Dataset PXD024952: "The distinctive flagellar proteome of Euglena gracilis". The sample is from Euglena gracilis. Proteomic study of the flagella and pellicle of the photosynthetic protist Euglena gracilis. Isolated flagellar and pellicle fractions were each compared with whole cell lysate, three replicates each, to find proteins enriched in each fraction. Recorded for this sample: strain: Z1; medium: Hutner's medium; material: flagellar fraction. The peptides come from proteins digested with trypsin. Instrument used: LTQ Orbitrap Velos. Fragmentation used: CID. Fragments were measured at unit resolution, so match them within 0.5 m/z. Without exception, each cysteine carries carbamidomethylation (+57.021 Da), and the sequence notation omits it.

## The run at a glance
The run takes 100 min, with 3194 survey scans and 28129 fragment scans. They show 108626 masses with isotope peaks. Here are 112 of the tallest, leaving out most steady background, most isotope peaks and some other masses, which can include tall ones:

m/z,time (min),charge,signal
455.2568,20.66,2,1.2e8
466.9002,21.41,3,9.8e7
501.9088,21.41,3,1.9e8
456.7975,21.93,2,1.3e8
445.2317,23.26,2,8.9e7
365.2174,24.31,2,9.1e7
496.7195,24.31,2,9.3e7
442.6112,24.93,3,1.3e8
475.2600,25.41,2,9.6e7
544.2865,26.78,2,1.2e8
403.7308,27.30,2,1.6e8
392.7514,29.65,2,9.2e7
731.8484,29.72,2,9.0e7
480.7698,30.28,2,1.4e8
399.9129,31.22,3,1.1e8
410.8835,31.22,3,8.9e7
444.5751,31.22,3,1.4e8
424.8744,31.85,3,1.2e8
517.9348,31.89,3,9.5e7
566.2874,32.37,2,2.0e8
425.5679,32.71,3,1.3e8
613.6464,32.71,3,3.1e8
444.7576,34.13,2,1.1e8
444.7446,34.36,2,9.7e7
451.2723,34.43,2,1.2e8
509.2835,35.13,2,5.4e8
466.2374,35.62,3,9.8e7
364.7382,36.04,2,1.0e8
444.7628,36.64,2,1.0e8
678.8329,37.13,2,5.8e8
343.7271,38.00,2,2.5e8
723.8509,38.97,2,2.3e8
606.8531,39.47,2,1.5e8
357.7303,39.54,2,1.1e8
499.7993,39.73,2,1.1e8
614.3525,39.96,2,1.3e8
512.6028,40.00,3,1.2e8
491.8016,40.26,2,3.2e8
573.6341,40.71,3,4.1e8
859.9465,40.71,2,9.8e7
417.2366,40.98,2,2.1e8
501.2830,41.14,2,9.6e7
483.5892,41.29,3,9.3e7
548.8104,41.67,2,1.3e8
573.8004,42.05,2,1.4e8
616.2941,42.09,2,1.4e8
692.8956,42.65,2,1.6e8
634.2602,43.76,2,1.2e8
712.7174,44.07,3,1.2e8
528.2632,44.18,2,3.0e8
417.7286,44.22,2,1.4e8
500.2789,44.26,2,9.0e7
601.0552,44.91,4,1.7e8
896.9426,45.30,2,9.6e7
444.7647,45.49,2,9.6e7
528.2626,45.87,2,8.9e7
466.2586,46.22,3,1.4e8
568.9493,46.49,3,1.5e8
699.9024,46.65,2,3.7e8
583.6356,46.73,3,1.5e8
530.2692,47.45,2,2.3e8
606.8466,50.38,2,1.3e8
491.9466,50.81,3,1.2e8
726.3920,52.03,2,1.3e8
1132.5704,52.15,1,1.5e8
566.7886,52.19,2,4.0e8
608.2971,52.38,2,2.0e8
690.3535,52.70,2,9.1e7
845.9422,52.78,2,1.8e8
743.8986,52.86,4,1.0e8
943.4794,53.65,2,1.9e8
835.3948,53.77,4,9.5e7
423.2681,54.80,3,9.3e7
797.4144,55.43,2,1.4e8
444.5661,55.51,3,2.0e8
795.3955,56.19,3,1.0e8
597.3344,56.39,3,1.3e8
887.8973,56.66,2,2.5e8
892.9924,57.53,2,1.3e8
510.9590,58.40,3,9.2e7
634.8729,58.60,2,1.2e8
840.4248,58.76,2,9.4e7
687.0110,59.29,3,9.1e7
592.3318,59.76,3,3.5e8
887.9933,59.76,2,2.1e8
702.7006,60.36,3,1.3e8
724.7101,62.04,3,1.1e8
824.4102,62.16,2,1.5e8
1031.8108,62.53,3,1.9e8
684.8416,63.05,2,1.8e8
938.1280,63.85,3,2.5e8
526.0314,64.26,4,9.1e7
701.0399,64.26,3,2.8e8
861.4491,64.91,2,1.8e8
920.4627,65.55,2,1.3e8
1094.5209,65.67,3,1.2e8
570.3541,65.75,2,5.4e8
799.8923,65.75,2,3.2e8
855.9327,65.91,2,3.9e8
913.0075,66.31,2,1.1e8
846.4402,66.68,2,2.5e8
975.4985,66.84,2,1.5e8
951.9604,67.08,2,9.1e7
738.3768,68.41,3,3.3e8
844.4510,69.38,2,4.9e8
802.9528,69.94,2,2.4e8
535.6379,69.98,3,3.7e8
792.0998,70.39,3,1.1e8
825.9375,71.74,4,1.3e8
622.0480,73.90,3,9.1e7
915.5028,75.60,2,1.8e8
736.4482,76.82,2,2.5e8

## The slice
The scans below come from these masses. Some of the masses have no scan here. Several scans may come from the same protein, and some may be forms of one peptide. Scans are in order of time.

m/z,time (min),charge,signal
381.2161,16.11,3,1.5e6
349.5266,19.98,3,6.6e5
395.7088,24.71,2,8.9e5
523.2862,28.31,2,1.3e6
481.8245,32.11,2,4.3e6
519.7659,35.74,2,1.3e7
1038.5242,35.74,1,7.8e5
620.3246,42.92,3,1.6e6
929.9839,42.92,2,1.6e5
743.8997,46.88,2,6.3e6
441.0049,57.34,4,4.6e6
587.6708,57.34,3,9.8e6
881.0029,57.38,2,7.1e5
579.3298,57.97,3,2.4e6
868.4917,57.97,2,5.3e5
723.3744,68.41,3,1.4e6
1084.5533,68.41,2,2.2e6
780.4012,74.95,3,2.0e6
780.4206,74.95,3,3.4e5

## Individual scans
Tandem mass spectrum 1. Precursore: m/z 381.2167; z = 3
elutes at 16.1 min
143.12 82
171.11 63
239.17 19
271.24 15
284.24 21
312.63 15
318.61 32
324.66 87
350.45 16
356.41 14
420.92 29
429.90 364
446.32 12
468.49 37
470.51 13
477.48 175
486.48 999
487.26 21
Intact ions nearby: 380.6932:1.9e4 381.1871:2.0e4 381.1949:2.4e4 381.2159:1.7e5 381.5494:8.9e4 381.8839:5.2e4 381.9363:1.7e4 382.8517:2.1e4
Leading candidate: GLLTTDHTKR
Posterior probability: 0.90
Next best: none close
Protein: cAMP-dependent protein kinase catalytic subunit (EPK2, Q9SXP9, Euglena gracilis)
Annotated peaks:
486.48: y8++
429.90: y7++
477.48: y8-H2O++
324.66: y8+++
143.12: a2+
171.11: b2+
284.24: b3+

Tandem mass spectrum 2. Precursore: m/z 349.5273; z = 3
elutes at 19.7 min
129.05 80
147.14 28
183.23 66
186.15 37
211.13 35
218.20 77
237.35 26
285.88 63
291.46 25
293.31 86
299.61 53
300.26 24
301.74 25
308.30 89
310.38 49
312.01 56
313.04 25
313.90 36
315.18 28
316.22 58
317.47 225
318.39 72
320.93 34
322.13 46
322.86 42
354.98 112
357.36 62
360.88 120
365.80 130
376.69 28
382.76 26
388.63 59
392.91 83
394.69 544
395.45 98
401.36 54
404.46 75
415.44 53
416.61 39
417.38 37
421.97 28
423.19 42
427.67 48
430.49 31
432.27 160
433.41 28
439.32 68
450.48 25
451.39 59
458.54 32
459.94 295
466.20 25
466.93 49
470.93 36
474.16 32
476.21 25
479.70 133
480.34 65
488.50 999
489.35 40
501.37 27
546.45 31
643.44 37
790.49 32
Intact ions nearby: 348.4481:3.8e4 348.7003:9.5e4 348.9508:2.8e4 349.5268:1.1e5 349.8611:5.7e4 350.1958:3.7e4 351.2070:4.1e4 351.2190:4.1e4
Leading candidate: AGKFPNDVAK
Posterior probability: 0.99
Next best: none close
Protein: cAMP-dependent protein kinase catalytic subunit (EPK2, Q9SXP9, Euglena gracilis)
Annotated peaks:
488.50: y9++
459.94: y8++
317.47: y3+
432.27: y4+
479.70: y9-H2O++ or y9-NH3++
365.80: b7++
308.30: b6++
218.20: y2+
643.44: y6+
790.49: y7+
546.45: y5+
147.14: y1+
433.41: y4+ iso1
501.37: b5+

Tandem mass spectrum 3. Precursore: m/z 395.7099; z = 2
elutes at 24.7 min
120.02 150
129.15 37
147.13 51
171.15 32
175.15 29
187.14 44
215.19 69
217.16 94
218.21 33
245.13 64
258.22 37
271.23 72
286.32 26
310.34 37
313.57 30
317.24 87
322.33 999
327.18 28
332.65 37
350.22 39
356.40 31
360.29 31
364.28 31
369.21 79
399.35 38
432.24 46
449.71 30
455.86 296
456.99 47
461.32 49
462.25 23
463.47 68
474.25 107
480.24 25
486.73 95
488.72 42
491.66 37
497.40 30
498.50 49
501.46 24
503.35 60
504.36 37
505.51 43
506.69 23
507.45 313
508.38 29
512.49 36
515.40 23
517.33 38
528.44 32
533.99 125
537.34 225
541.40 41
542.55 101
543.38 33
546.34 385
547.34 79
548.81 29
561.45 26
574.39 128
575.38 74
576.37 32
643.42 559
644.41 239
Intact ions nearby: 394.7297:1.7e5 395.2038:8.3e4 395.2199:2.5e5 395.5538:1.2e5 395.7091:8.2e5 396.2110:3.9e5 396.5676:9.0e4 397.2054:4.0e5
Against scan 2, this peptide measures about 256.15 Da lighter. The peaks in common include that scan's y1+, y2+, y3+, y4+, y5+ and y6+. Moved by the same mass: scan 2's b5+ to 245.13 (b2+ here).
Leading candidate: FPNDVAK
Posterior probability: 0.95
Next best: none close
Protein: cAMP-dependent protein kinase catalytic subunit (EPK2, Q9SXP9, Euglena gracilis)
Annotated peaks:
322.33: y6++
643.42: y6+
546.34: y5+
474.25: b4+
217.16: a2+
317.24: y3+
547.34: y5+ iso1
245.13: b2+
147.13: y1+
432.24: y4+
129.15: y1-H2O+
218.21: y2+

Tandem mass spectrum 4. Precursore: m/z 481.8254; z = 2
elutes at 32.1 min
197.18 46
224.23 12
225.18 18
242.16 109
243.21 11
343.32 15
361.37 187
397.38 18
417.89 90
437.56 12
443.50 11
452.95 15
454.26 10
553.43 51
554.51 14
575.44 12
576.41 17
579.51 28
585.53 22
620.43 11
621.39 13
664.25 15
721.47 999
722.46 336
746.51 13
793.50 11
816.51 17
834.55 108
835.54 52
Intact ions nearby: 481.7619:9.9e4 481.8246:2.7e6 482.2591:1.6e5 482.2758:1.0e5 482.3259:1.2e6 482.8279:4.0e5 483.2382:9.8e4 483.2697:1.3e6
Leading candidate: KIPAPIPVK
Posterior probability: 0.99
Next best: none close
Protein: cAMP-dependent protein kinase catalytic subunit (EPK2, Q9SXP9, Euglena gracilis)
Annotated peaks:
721.47: y7+
722.46: y7+ iso1
361.37: y7++
242.16: b2+
834.55: y8+
417.89: y8++
835.54: y8+ iso1
553.43: y5+
554.51: y5+ iso1
620.43: b6+

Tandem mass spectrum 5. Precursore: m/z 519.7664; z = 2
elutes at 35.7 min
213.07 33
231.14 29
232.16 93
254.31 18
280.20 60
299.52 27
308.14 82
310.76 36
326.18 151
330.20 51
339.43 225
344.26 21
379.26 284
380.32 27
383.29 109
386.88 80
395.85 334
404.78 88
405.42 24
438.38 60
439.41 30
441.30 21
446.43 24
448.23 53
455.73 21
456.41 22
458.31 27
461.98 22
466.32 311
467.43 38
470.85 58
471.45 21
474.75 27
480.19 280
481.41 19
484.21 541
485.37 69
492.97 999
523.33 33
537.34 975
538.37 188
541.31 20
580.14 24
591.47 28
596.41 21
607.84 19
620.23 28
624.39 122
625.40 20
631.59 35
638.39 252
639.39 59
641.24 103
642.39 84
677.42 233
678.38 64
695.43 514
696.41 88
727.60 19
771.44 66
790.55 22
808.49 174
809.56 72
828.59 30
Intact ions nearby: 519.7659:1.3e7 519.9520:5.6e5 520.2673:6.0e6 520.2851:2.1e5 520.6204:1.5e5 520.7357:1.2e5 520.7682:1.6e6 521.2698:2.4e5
Leading candidate: ETLGTGTFGR
Posterior probability: 0.99
Next best: none close
Protein: cAMP-dependent protein kinase catalytic subunit (EPK2, Q9SXP9, Euglena gracilis)
Annotated peaks:
537.34: y5+
484.21: b5-H2O+
695.43: y7+
395.85: y8-H2O++
379.26: y3+
480.19: y4+
638.39: y6+
677.42: y7-H2O+
339.43: y7-H2O++
538.37: y5+ iso1
808.49: y8+
326.18: b3-H2O+
383.29: b4-H2O+
232.16: y2+
696.41: y7+ iso1
404.78: y8++
809.56: y8+ iso1
485.37: b5-H2O+ iso1
639.39: y6+ iso1
213.07: b2-H2O+
231.14: b2+
380.32: y3+ iso1
790.55: y8-H2O+
344.26: b3+
541.31: b6-H2O+

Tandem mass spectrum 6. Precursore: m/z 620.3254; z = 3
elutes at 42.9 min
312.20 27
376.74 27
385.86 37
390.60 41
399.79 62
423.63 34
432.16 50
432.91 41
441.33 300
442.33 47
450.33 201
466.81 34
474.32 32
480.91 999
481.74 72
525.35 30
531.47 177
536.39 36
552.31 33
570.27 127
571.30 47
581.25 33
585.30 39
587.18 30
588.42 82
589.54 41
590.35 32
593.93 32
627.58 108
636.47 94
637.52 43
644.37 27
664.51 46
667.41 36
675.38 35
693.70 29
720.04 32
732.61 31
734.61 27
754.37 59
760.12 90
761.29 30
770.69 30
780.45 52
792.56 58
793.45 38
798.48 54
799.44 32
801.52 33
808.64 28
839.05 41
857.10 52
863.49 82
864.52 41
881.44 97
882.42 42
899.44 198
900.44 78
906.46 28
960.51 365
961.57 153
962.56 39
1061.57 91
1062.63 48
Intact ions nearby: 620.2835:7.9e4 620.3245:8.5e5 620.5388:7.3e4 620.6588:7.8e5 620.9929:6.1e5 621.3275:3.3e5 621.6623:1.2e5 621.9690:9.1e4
Leading candidate: EDKSQPLTPAQQELFK
Posterior probability: 0.99
Next best: none close
Protein: cAMP-dependent protein kinase catalytic subunit (EPK2, Q9SXP9, Euglena gracilis)
Annotated peaks:
480.91: y8++
960.51: y8+
441.33: b8-H2O++
450.33: b8++
899.44: b8+
531.47: y9++
961.57: y8+ iso1
570.27: b5-H2O+
627.58: y11-H2O++
881.44: b8-H2O+
636.47: y11++
1061.57: y9+
863.49: y7+
900.44: b8+ iso1
792.56: y6+
798.48: b7+
780.45: b7-H2O+
1062.63: y9+ iso1
664.51: y5+
864.52: y7+ iso1
793.45: y6+ iso1
536.39: y4+
799.44: b7+ iso1

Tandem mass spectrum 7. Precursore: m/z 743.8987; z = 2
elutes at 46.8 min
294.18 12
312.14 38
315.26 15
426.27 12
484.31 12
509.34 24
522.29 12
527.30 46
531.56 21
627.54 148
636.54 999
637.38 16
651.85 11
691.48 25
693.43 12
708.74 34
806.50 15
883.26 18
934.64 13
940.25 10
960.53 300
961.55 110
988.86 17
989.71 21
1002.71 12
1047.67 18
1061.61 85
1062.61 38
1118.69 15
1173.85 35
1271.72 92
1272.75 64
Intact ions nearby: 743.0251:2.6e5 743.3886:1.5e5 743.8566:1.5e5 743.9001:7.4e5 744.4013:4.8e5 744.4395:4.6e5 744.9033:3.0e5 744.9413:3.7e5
Against scan 6, this peptide measures about 372.17 Da lighter. The peaks in common include scan 6's y8+, y9+, y9++ and y11++. Shifted by that mass: scan 6's b8+ to 527.30 (b5+ here).
Leading candidate: SQPLTPAQQELFK
Posterior probability: 0.90
Next best: none close
Protein: cAMP-dependent protein kinase catalytic subunit (EPK2, Q9SXP9, Euglena gracilis)
Annotated peaks:
636.54: y11++
960.53: y8+
627.54: y11-H2O++
961.55: y8+ iso1
1271.72: y11+
1061.61: y9+
1272.75: y11+ iso1
527.30: b5+
691.48: y12-H2O++
509.34: b5-H2O+
531.56: y9++
294.18: y2+

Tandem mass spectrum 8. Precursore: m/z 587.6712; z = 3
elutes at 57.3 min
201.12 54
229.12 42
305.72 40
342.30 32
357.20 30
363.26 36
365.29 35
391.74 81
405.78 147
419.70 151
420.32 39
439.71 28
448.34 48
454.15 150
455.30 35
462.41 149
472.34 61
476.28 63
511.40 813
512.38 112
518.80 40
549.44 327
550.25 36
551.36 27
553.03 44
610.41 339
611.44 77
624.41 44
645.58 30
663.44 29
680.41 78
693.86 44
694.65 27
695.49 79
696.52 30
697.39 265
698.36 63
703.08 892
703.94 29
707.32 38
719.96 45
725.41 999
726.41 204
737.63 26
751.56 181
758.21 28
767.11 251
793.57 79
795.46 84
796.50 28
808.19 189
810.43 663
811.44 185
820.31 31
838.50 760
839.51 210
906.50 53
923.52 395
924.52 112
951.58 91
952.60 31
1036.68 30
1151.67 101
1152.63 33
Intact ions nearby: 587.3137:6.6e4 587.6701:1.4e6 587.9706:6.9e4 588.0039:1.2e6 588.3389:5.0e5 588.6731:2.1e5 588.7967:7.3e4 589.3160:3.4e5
Leading candidate: DLKPENLLLDVGGHIK
Posterior probability: 0.99
Next best: none close
Protein: cAMP-dependent protein kinase catalytic subunit (EPK2, Q9SXP9, Euglena gracilis)
Annotated peaks:
725.41: y7+
703.08: y13++
511.40: y5+
838.50: y8+
810.43: b7+
923.52: b8+
610.41: y6+
549.44: y15+++
697.39: b6+
767.11: y14++
839.51: y8+ iso1
726.41: y7+ iso1
808.19: b15++
811.44: b7+ iso1
751.56: b14++
419.70: y8++
454.15: y4+ or b4+
462.41: b8++
405.78: b7++
512.38: y5+ iso1
924.52: b8+ iso1
1151.67: b10+
951.58: y9+
680.41: b6-NH3+
611.44: y6+ iso1
476.28: y9++
698.36: b6+ iso1
201.12: a2+
906.50: b8-NH3+
229.12: b2+
518.80: b9++
305.72: y6++
707.32: y7-H2O+
363.26: y7++
1152.63: b10+ iso1
952.60: y9+ iso1
357.20: b3+
1036.68: b9+

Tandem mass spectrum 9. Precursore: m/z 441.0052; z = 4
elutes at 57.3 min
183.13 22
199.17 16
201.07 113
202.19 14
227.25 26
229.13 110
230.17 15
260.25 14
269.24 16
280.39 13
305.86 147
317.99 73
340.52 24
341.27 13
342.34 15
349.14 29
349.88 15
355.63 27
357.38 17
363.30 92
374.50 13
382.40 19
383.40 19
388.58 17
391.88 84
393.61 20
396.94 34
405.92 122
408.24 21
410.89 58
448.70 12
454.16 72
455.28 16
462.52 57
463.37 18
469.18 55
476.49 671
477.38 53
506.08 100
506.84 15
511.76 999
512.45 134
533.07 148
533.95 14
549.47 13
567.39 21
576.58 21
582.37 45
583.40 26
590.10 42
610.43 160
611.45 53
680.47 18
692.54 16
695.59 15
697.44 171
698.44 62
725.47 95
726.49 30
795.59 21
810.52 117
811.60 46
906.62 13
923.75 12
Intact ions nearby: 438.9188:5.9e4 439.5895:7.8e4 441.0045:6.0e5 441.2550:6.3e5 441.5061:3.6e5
The same neutral mass as scan 8, in a different charge state and at about the same time. Recurring here: scan 8's b7+, b7++, b8++, y6+, y6++, y7+, y7++ and y9++.
Leading candidate: DLKPENLLLDVGGHIK
Posterior probability: 0.99
Next best: none close
Protein: cAMP-dependent protein kinase catalytic subunit (EPK2, Q9SXP9, Euglena gracilis)
Annotated peaks:
511.76: y14+++
476.49: y9++
697.44: b6+
610.43: y6+
533.07: y10++
305.86: y6++
405.92: b7++
810.52: b7+
229.13: b2+
725.47: y7+
363.30: y7++
698.44: b6+ iso1
410.89: y8-H2O++
462.52: b8++
611.45: y6+ iso1
811.60: b7+ iso1
590.10: y11++
726.49: y7+ iso1
583.40: b5+
567.39: b10-H2O++
576.58: b10++

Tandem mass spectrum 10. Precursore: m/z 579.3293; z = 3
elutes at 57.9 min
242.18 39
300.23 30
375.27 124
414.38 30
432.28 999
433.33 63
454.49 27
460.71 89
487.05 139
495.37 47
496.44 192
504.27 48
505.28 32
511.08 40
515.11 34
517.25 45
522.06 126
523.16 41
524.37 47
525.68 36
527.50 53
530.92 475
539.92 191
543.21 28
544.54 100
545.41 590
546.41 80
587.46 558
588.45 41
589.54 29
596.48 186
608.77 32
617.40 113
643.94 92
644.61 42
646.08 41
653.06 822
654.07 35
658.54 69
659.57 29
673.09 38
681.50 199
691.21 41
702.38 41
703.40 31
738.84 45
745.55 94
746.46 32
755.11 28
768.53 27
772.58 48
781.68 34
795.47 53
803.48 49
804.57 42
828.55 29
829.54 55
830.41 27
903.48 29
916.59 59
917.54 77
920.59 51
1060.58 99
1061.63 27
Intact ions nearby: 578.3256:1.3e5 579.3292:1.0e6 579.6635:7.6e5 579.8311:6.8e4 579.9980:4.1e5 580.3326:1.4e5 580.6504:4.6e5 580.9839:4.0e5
Leading candidate: QVEHILAEASILGSIR
Posterior probability: 0.99
Next best: none close
Protein: cAMP-dependent protein kinase catalytic subunit (EPK2, Q9SXP9, Euglena gracilis)
Annotated peaks:
432.28: y4+
653.06: b12++
545.41: y5+
587.46: b11-H2O++
530.92: b10-H2O++ or y15-H2O+++
681.50: b13++ or y13-H2O++
496.44: b9++
539.92: b10++
596.48: b11++
375.27: y3+
1060.58: b10-H2O+
745.55: y7+
643.94: b12-H2O++
460.71: b8++ or y13+++
546.41: y5+ iso1
658.54: y6+
433.33: y4+ iso1
920.59: b8+
781.68: b15++
746.46: y7+ iso1
414.38: y4-H2O+
659.57: y6+ iso1
755.11: y14++

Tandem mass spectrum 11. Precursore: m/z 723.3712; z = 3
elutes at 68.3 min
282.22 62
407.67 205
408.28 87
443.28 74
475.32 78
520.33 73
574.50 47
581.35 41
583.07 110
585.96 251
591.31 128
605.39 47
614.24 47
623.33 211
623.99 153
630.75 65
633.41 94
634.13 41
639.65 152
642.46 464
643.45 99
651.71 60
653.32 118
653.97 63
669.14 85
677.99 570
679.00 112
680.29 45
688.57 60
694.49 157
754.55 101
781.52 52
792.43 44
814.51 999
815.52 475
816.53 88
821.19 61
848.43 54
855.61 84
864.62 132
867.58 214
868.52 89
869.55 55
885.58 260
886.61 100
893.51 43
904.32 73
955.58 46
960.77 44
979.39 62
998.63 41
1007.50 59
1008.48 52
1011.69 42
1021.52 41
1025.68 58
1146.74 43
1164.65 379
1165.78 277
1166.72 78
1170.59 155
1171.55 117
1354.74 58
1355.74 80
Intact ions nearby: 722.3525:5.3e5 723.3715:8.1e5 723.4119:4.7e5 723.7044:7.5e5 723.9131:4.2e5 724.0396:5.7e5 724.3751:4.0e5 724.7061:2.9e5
Leading candidate: TFTLCGTPEYLAPEIIQSK
Posterior probability: 0.99
Next best: none close
Protein: cAMP-dependent protein kinase catalytic subunit (EPK2, Q9SXP9, Euglena gracilis)
Annotated peaks:
814.51: y7+
677.99: b12++
815.52: y7+ iso1
642.46: b11++
885.58: y8+
585.96: b10++
867.58: y8-H2O+
623.33: b5+
694.49: y12++
1170.59: b10+
1171.55: b10+ iso1
886.61: y8+ iso1
633.41: b11-H2O++
868.52: y8-H2O+ iso1
669.14: b12-H2O++
475.32: y4+
443.28: y8++
1007.50: b9+
1354.74: b12+
781.52: b7+
605.39: b5-H2O+
680.29: b6+
960.77: y17++
1011.69: b18++
998.63: y9+
581.35: y10++

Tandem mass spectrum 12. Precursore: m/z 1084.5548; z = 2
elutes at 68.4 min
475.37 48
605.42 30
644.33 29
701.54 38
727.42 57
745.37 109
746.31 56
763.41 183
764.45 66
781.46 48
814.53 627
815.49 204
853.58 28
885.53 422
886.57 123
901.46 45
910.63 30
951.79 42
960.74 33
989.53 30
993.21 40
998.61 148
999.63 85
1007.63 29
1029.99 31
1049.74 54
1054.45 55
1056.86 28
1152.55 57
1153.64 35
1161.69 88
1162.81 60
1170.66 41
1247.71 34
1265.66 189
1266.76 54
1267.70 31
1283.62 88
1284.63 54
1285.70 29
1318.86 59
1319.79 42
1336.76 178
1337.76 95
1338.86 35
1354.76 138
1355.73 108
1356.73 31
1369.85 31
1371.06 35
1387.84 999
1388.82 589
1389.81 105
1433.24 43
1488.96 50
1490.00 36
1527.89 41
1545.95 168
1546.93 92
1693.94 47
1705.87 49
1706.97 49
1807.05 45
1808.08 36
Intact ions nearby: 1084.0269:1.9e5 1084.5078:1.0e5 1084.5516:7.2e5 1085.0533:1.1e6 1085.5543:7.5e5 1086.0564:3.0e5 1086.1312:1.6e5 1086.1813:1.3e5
The same neutral mass as scan 11, in a different charge state and at about the same time. The peaks in common include scan 11's b9+, b10+, b12+, y4+, y7+, y8+, y9+ and y17++.
Leading candidate: TFTLCGTPEYLAPEIIQSK
Posterior probability: 0.99
Next best: none close
Protein: cAMP-dependent protein kinase catalytic subunit (EPK2, Q9SXP9, Euglena gracilis)
Annotated peaks:
1387.84: y12+
814.53: y7+
1388.82: y12+ iso1
885.53: y8+
815.49: y7+ iso1
1265.66: b11-H2O+
763.41: b7-H2O+
1336.76: b12-H2O+
1545.95: y14+
998.61: y9+
1354.76: b12+
886.57: y8+ iso1
745.37: y13++
1355.73: b12+ iso1
1337.76: b12-H2O+ iso1
1546.93: y14+ iso1
1283.62: b11+
1161.69: y10+
999.63: y9+ iso1
764.45: b7-H2O+ iso1
1162.81: y10+ iso1
1152.55: b10-H2O+
1266.76: b11-H2O+ iso1
1284.63: b11+ iso1
1488.96: y13+
1705.87: y15+
1706.97: y15+ iso1
781.46: b7+
475.37: y4+
1693.94: b15+
1807.05: b16+
1170.66: b10+
1527.89: y14-H2O+
1490.00: y13+ iso1
1808.08: b16+ iso1
1153.64: b10-H2O+ iso1
960.74: y17++
1369.85: y12-H2O+
605.42: b5-H2O+
989.53: b9-H2O+
1007.63: b9+
853.58: y15++

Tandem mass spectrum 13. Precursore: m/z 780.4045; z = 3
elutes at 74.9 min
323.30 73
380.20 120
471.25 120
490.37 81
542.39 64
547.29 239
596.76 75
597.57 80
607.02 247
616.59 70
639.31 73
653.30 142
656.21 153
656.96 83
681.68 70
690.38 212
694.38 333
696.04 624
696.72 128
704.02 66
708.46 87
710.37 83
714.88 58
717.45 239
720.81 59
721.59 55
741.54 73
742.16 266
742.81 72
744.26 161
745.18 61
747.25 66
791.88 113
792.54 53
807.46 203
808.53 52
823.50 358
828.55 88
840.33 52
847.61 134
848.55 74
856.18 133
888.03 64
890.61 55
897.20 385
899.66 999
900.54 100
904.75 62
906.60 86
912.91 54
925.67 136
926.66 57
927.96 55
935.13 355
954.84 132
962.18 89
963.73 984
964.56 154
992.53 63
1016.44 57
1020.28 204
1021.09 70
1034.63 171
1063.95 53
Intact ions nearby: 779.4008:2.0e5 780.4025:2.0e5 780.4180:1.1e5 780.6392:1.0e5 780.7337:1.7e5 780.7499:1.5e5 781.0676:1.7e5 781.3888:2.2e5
Leading candidate: SGHLGLPLGCAEIGAVLFGDSLR
Posterior probability: 0.90
Next best: none close
Protein: Transketolase (A6YAZ6, Euglena gracilis)
Annotated peaks:
897.20: b18++
823.50: b17++
694.38: y6+
717.45: b15++
547.29: y5+
807.46: y7+
1034.63: y10+
653.30: b13++
925.67: b19++
708.46: b15-H2O++
906.60: y8+
490.37: y4+
596.76: b12++
992.53: b10+
808.53: y7+ iso1

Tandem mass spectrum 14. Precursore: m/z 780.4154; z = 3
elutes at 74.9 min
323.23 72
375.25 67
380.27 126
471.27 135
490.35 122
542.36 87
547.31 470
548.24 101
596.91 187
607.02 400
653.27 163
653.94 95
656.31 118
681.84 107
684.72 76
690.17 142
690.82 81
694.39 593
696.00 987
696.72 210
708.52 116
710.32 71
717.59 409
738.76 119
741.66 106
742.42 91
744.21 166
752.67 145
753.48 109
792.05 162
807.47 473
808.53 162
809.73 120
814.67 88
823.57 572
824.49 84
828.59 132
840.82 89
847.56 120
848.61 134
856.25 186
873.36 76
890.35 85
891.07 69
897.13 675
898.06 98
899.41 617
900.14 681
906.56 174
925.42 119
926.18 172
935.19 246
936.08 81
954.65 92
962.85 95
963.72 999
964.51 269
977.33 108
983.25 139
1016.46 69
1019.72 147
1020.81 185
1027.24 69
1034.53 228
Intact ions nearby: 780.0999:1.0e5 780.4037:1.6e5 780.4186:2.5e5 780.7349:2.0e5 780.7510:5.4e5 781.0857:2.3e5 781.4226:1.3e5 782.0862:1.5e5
The same precursor as scan 13 and at about the same time. Shared peaks include that scan's b18++, b19++, y4+, y5+, y6+, y7+, y8+ and y10+.
Leading candidate: SGHLGLPLGCAEIGAVLFGDSLR
Posterior probability: 0.90
Next best: none close
Protein: Transketolase (A6YAZ6, Euglena gracilis)
Annotated peaks:
897.13: b18++
694.39: y6+
823.57: b17++
807.47: y7+
547.31: y5+
717.59: b15++
1034.53: y10+
596.91: b12++
906.56: y8+
653.27: b13++
808.53: y7+ iso1
983.25: b20++
490.35: y4+
925.42: b19++
708.52: b15-H2O++
681.84: b14++
548.24: y5+ iso1
1016.46: y10-H2O+
375.25: y3+

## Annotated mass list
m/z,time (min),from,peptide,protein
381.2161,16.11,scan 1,GLLTTDHTKR,EPK2
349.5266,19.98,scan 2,AGKFPNDVAK,EPK2
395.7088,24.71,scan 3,FPNDVAK,EPK2
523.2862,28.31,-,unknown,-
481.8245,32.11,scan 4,KIPAPIPVK,EPK2
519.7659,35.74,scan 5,ETLGTGTFGR,EPK2
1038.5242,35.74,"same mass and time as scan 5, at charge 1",ETLGTGTFGR,EPK2
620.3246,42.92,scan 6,EDKSQPLTPAQQELFK,EPK2
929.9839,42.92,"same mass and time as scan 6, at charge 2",EDKSQPLTPAQQELFK,EPK2
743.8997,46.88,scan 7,SQPLTPAQQELFK,EPK2
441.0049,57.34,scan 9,DLKPENLLLDVGGHIK,EPK2
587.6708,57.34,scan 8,DLKPENLLLDVGGHIK,EPK2
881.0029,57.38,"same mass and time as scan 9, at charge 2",DLKPENLLLDVGGHIK,EPK2
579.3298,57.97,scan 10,QVEHILAEASILGSIR,EPK2
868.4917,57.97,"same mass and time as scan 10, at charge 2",QVEHILAEASILGSIR,EPK2
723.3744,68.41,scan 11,TFTLCGTPEYLAPEIIQSK,EPK2
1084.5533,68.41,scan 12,TFTLCGTPEYLAPEIIQSK,EPK2
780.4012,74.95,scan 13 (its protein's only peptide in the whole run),SGHLGLPLGCAEIGAVLFGDSLR,Transketolase (A6YAZ6) (rests on one peptide)
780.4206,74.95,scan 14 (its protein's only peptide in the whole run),SGHLGLPLGCAEIGAVLFGDSLR,Transketolase (A6YAZ6) (rests on one peptide)

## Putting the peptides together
- Scans 1, 2, 3, 4, 5, 6, 7, 8, 9, 10, 11 and 12: 10 peptides of cAMP-dependent protein kinase catalytic subunit (EPK2, Q9SXP9, Euglena gracilis). These scans cover residues 26-35, 63-78, 114-123, 145-160, 174-192, 250-259, 288-296 and 314-329 of its 336 residues.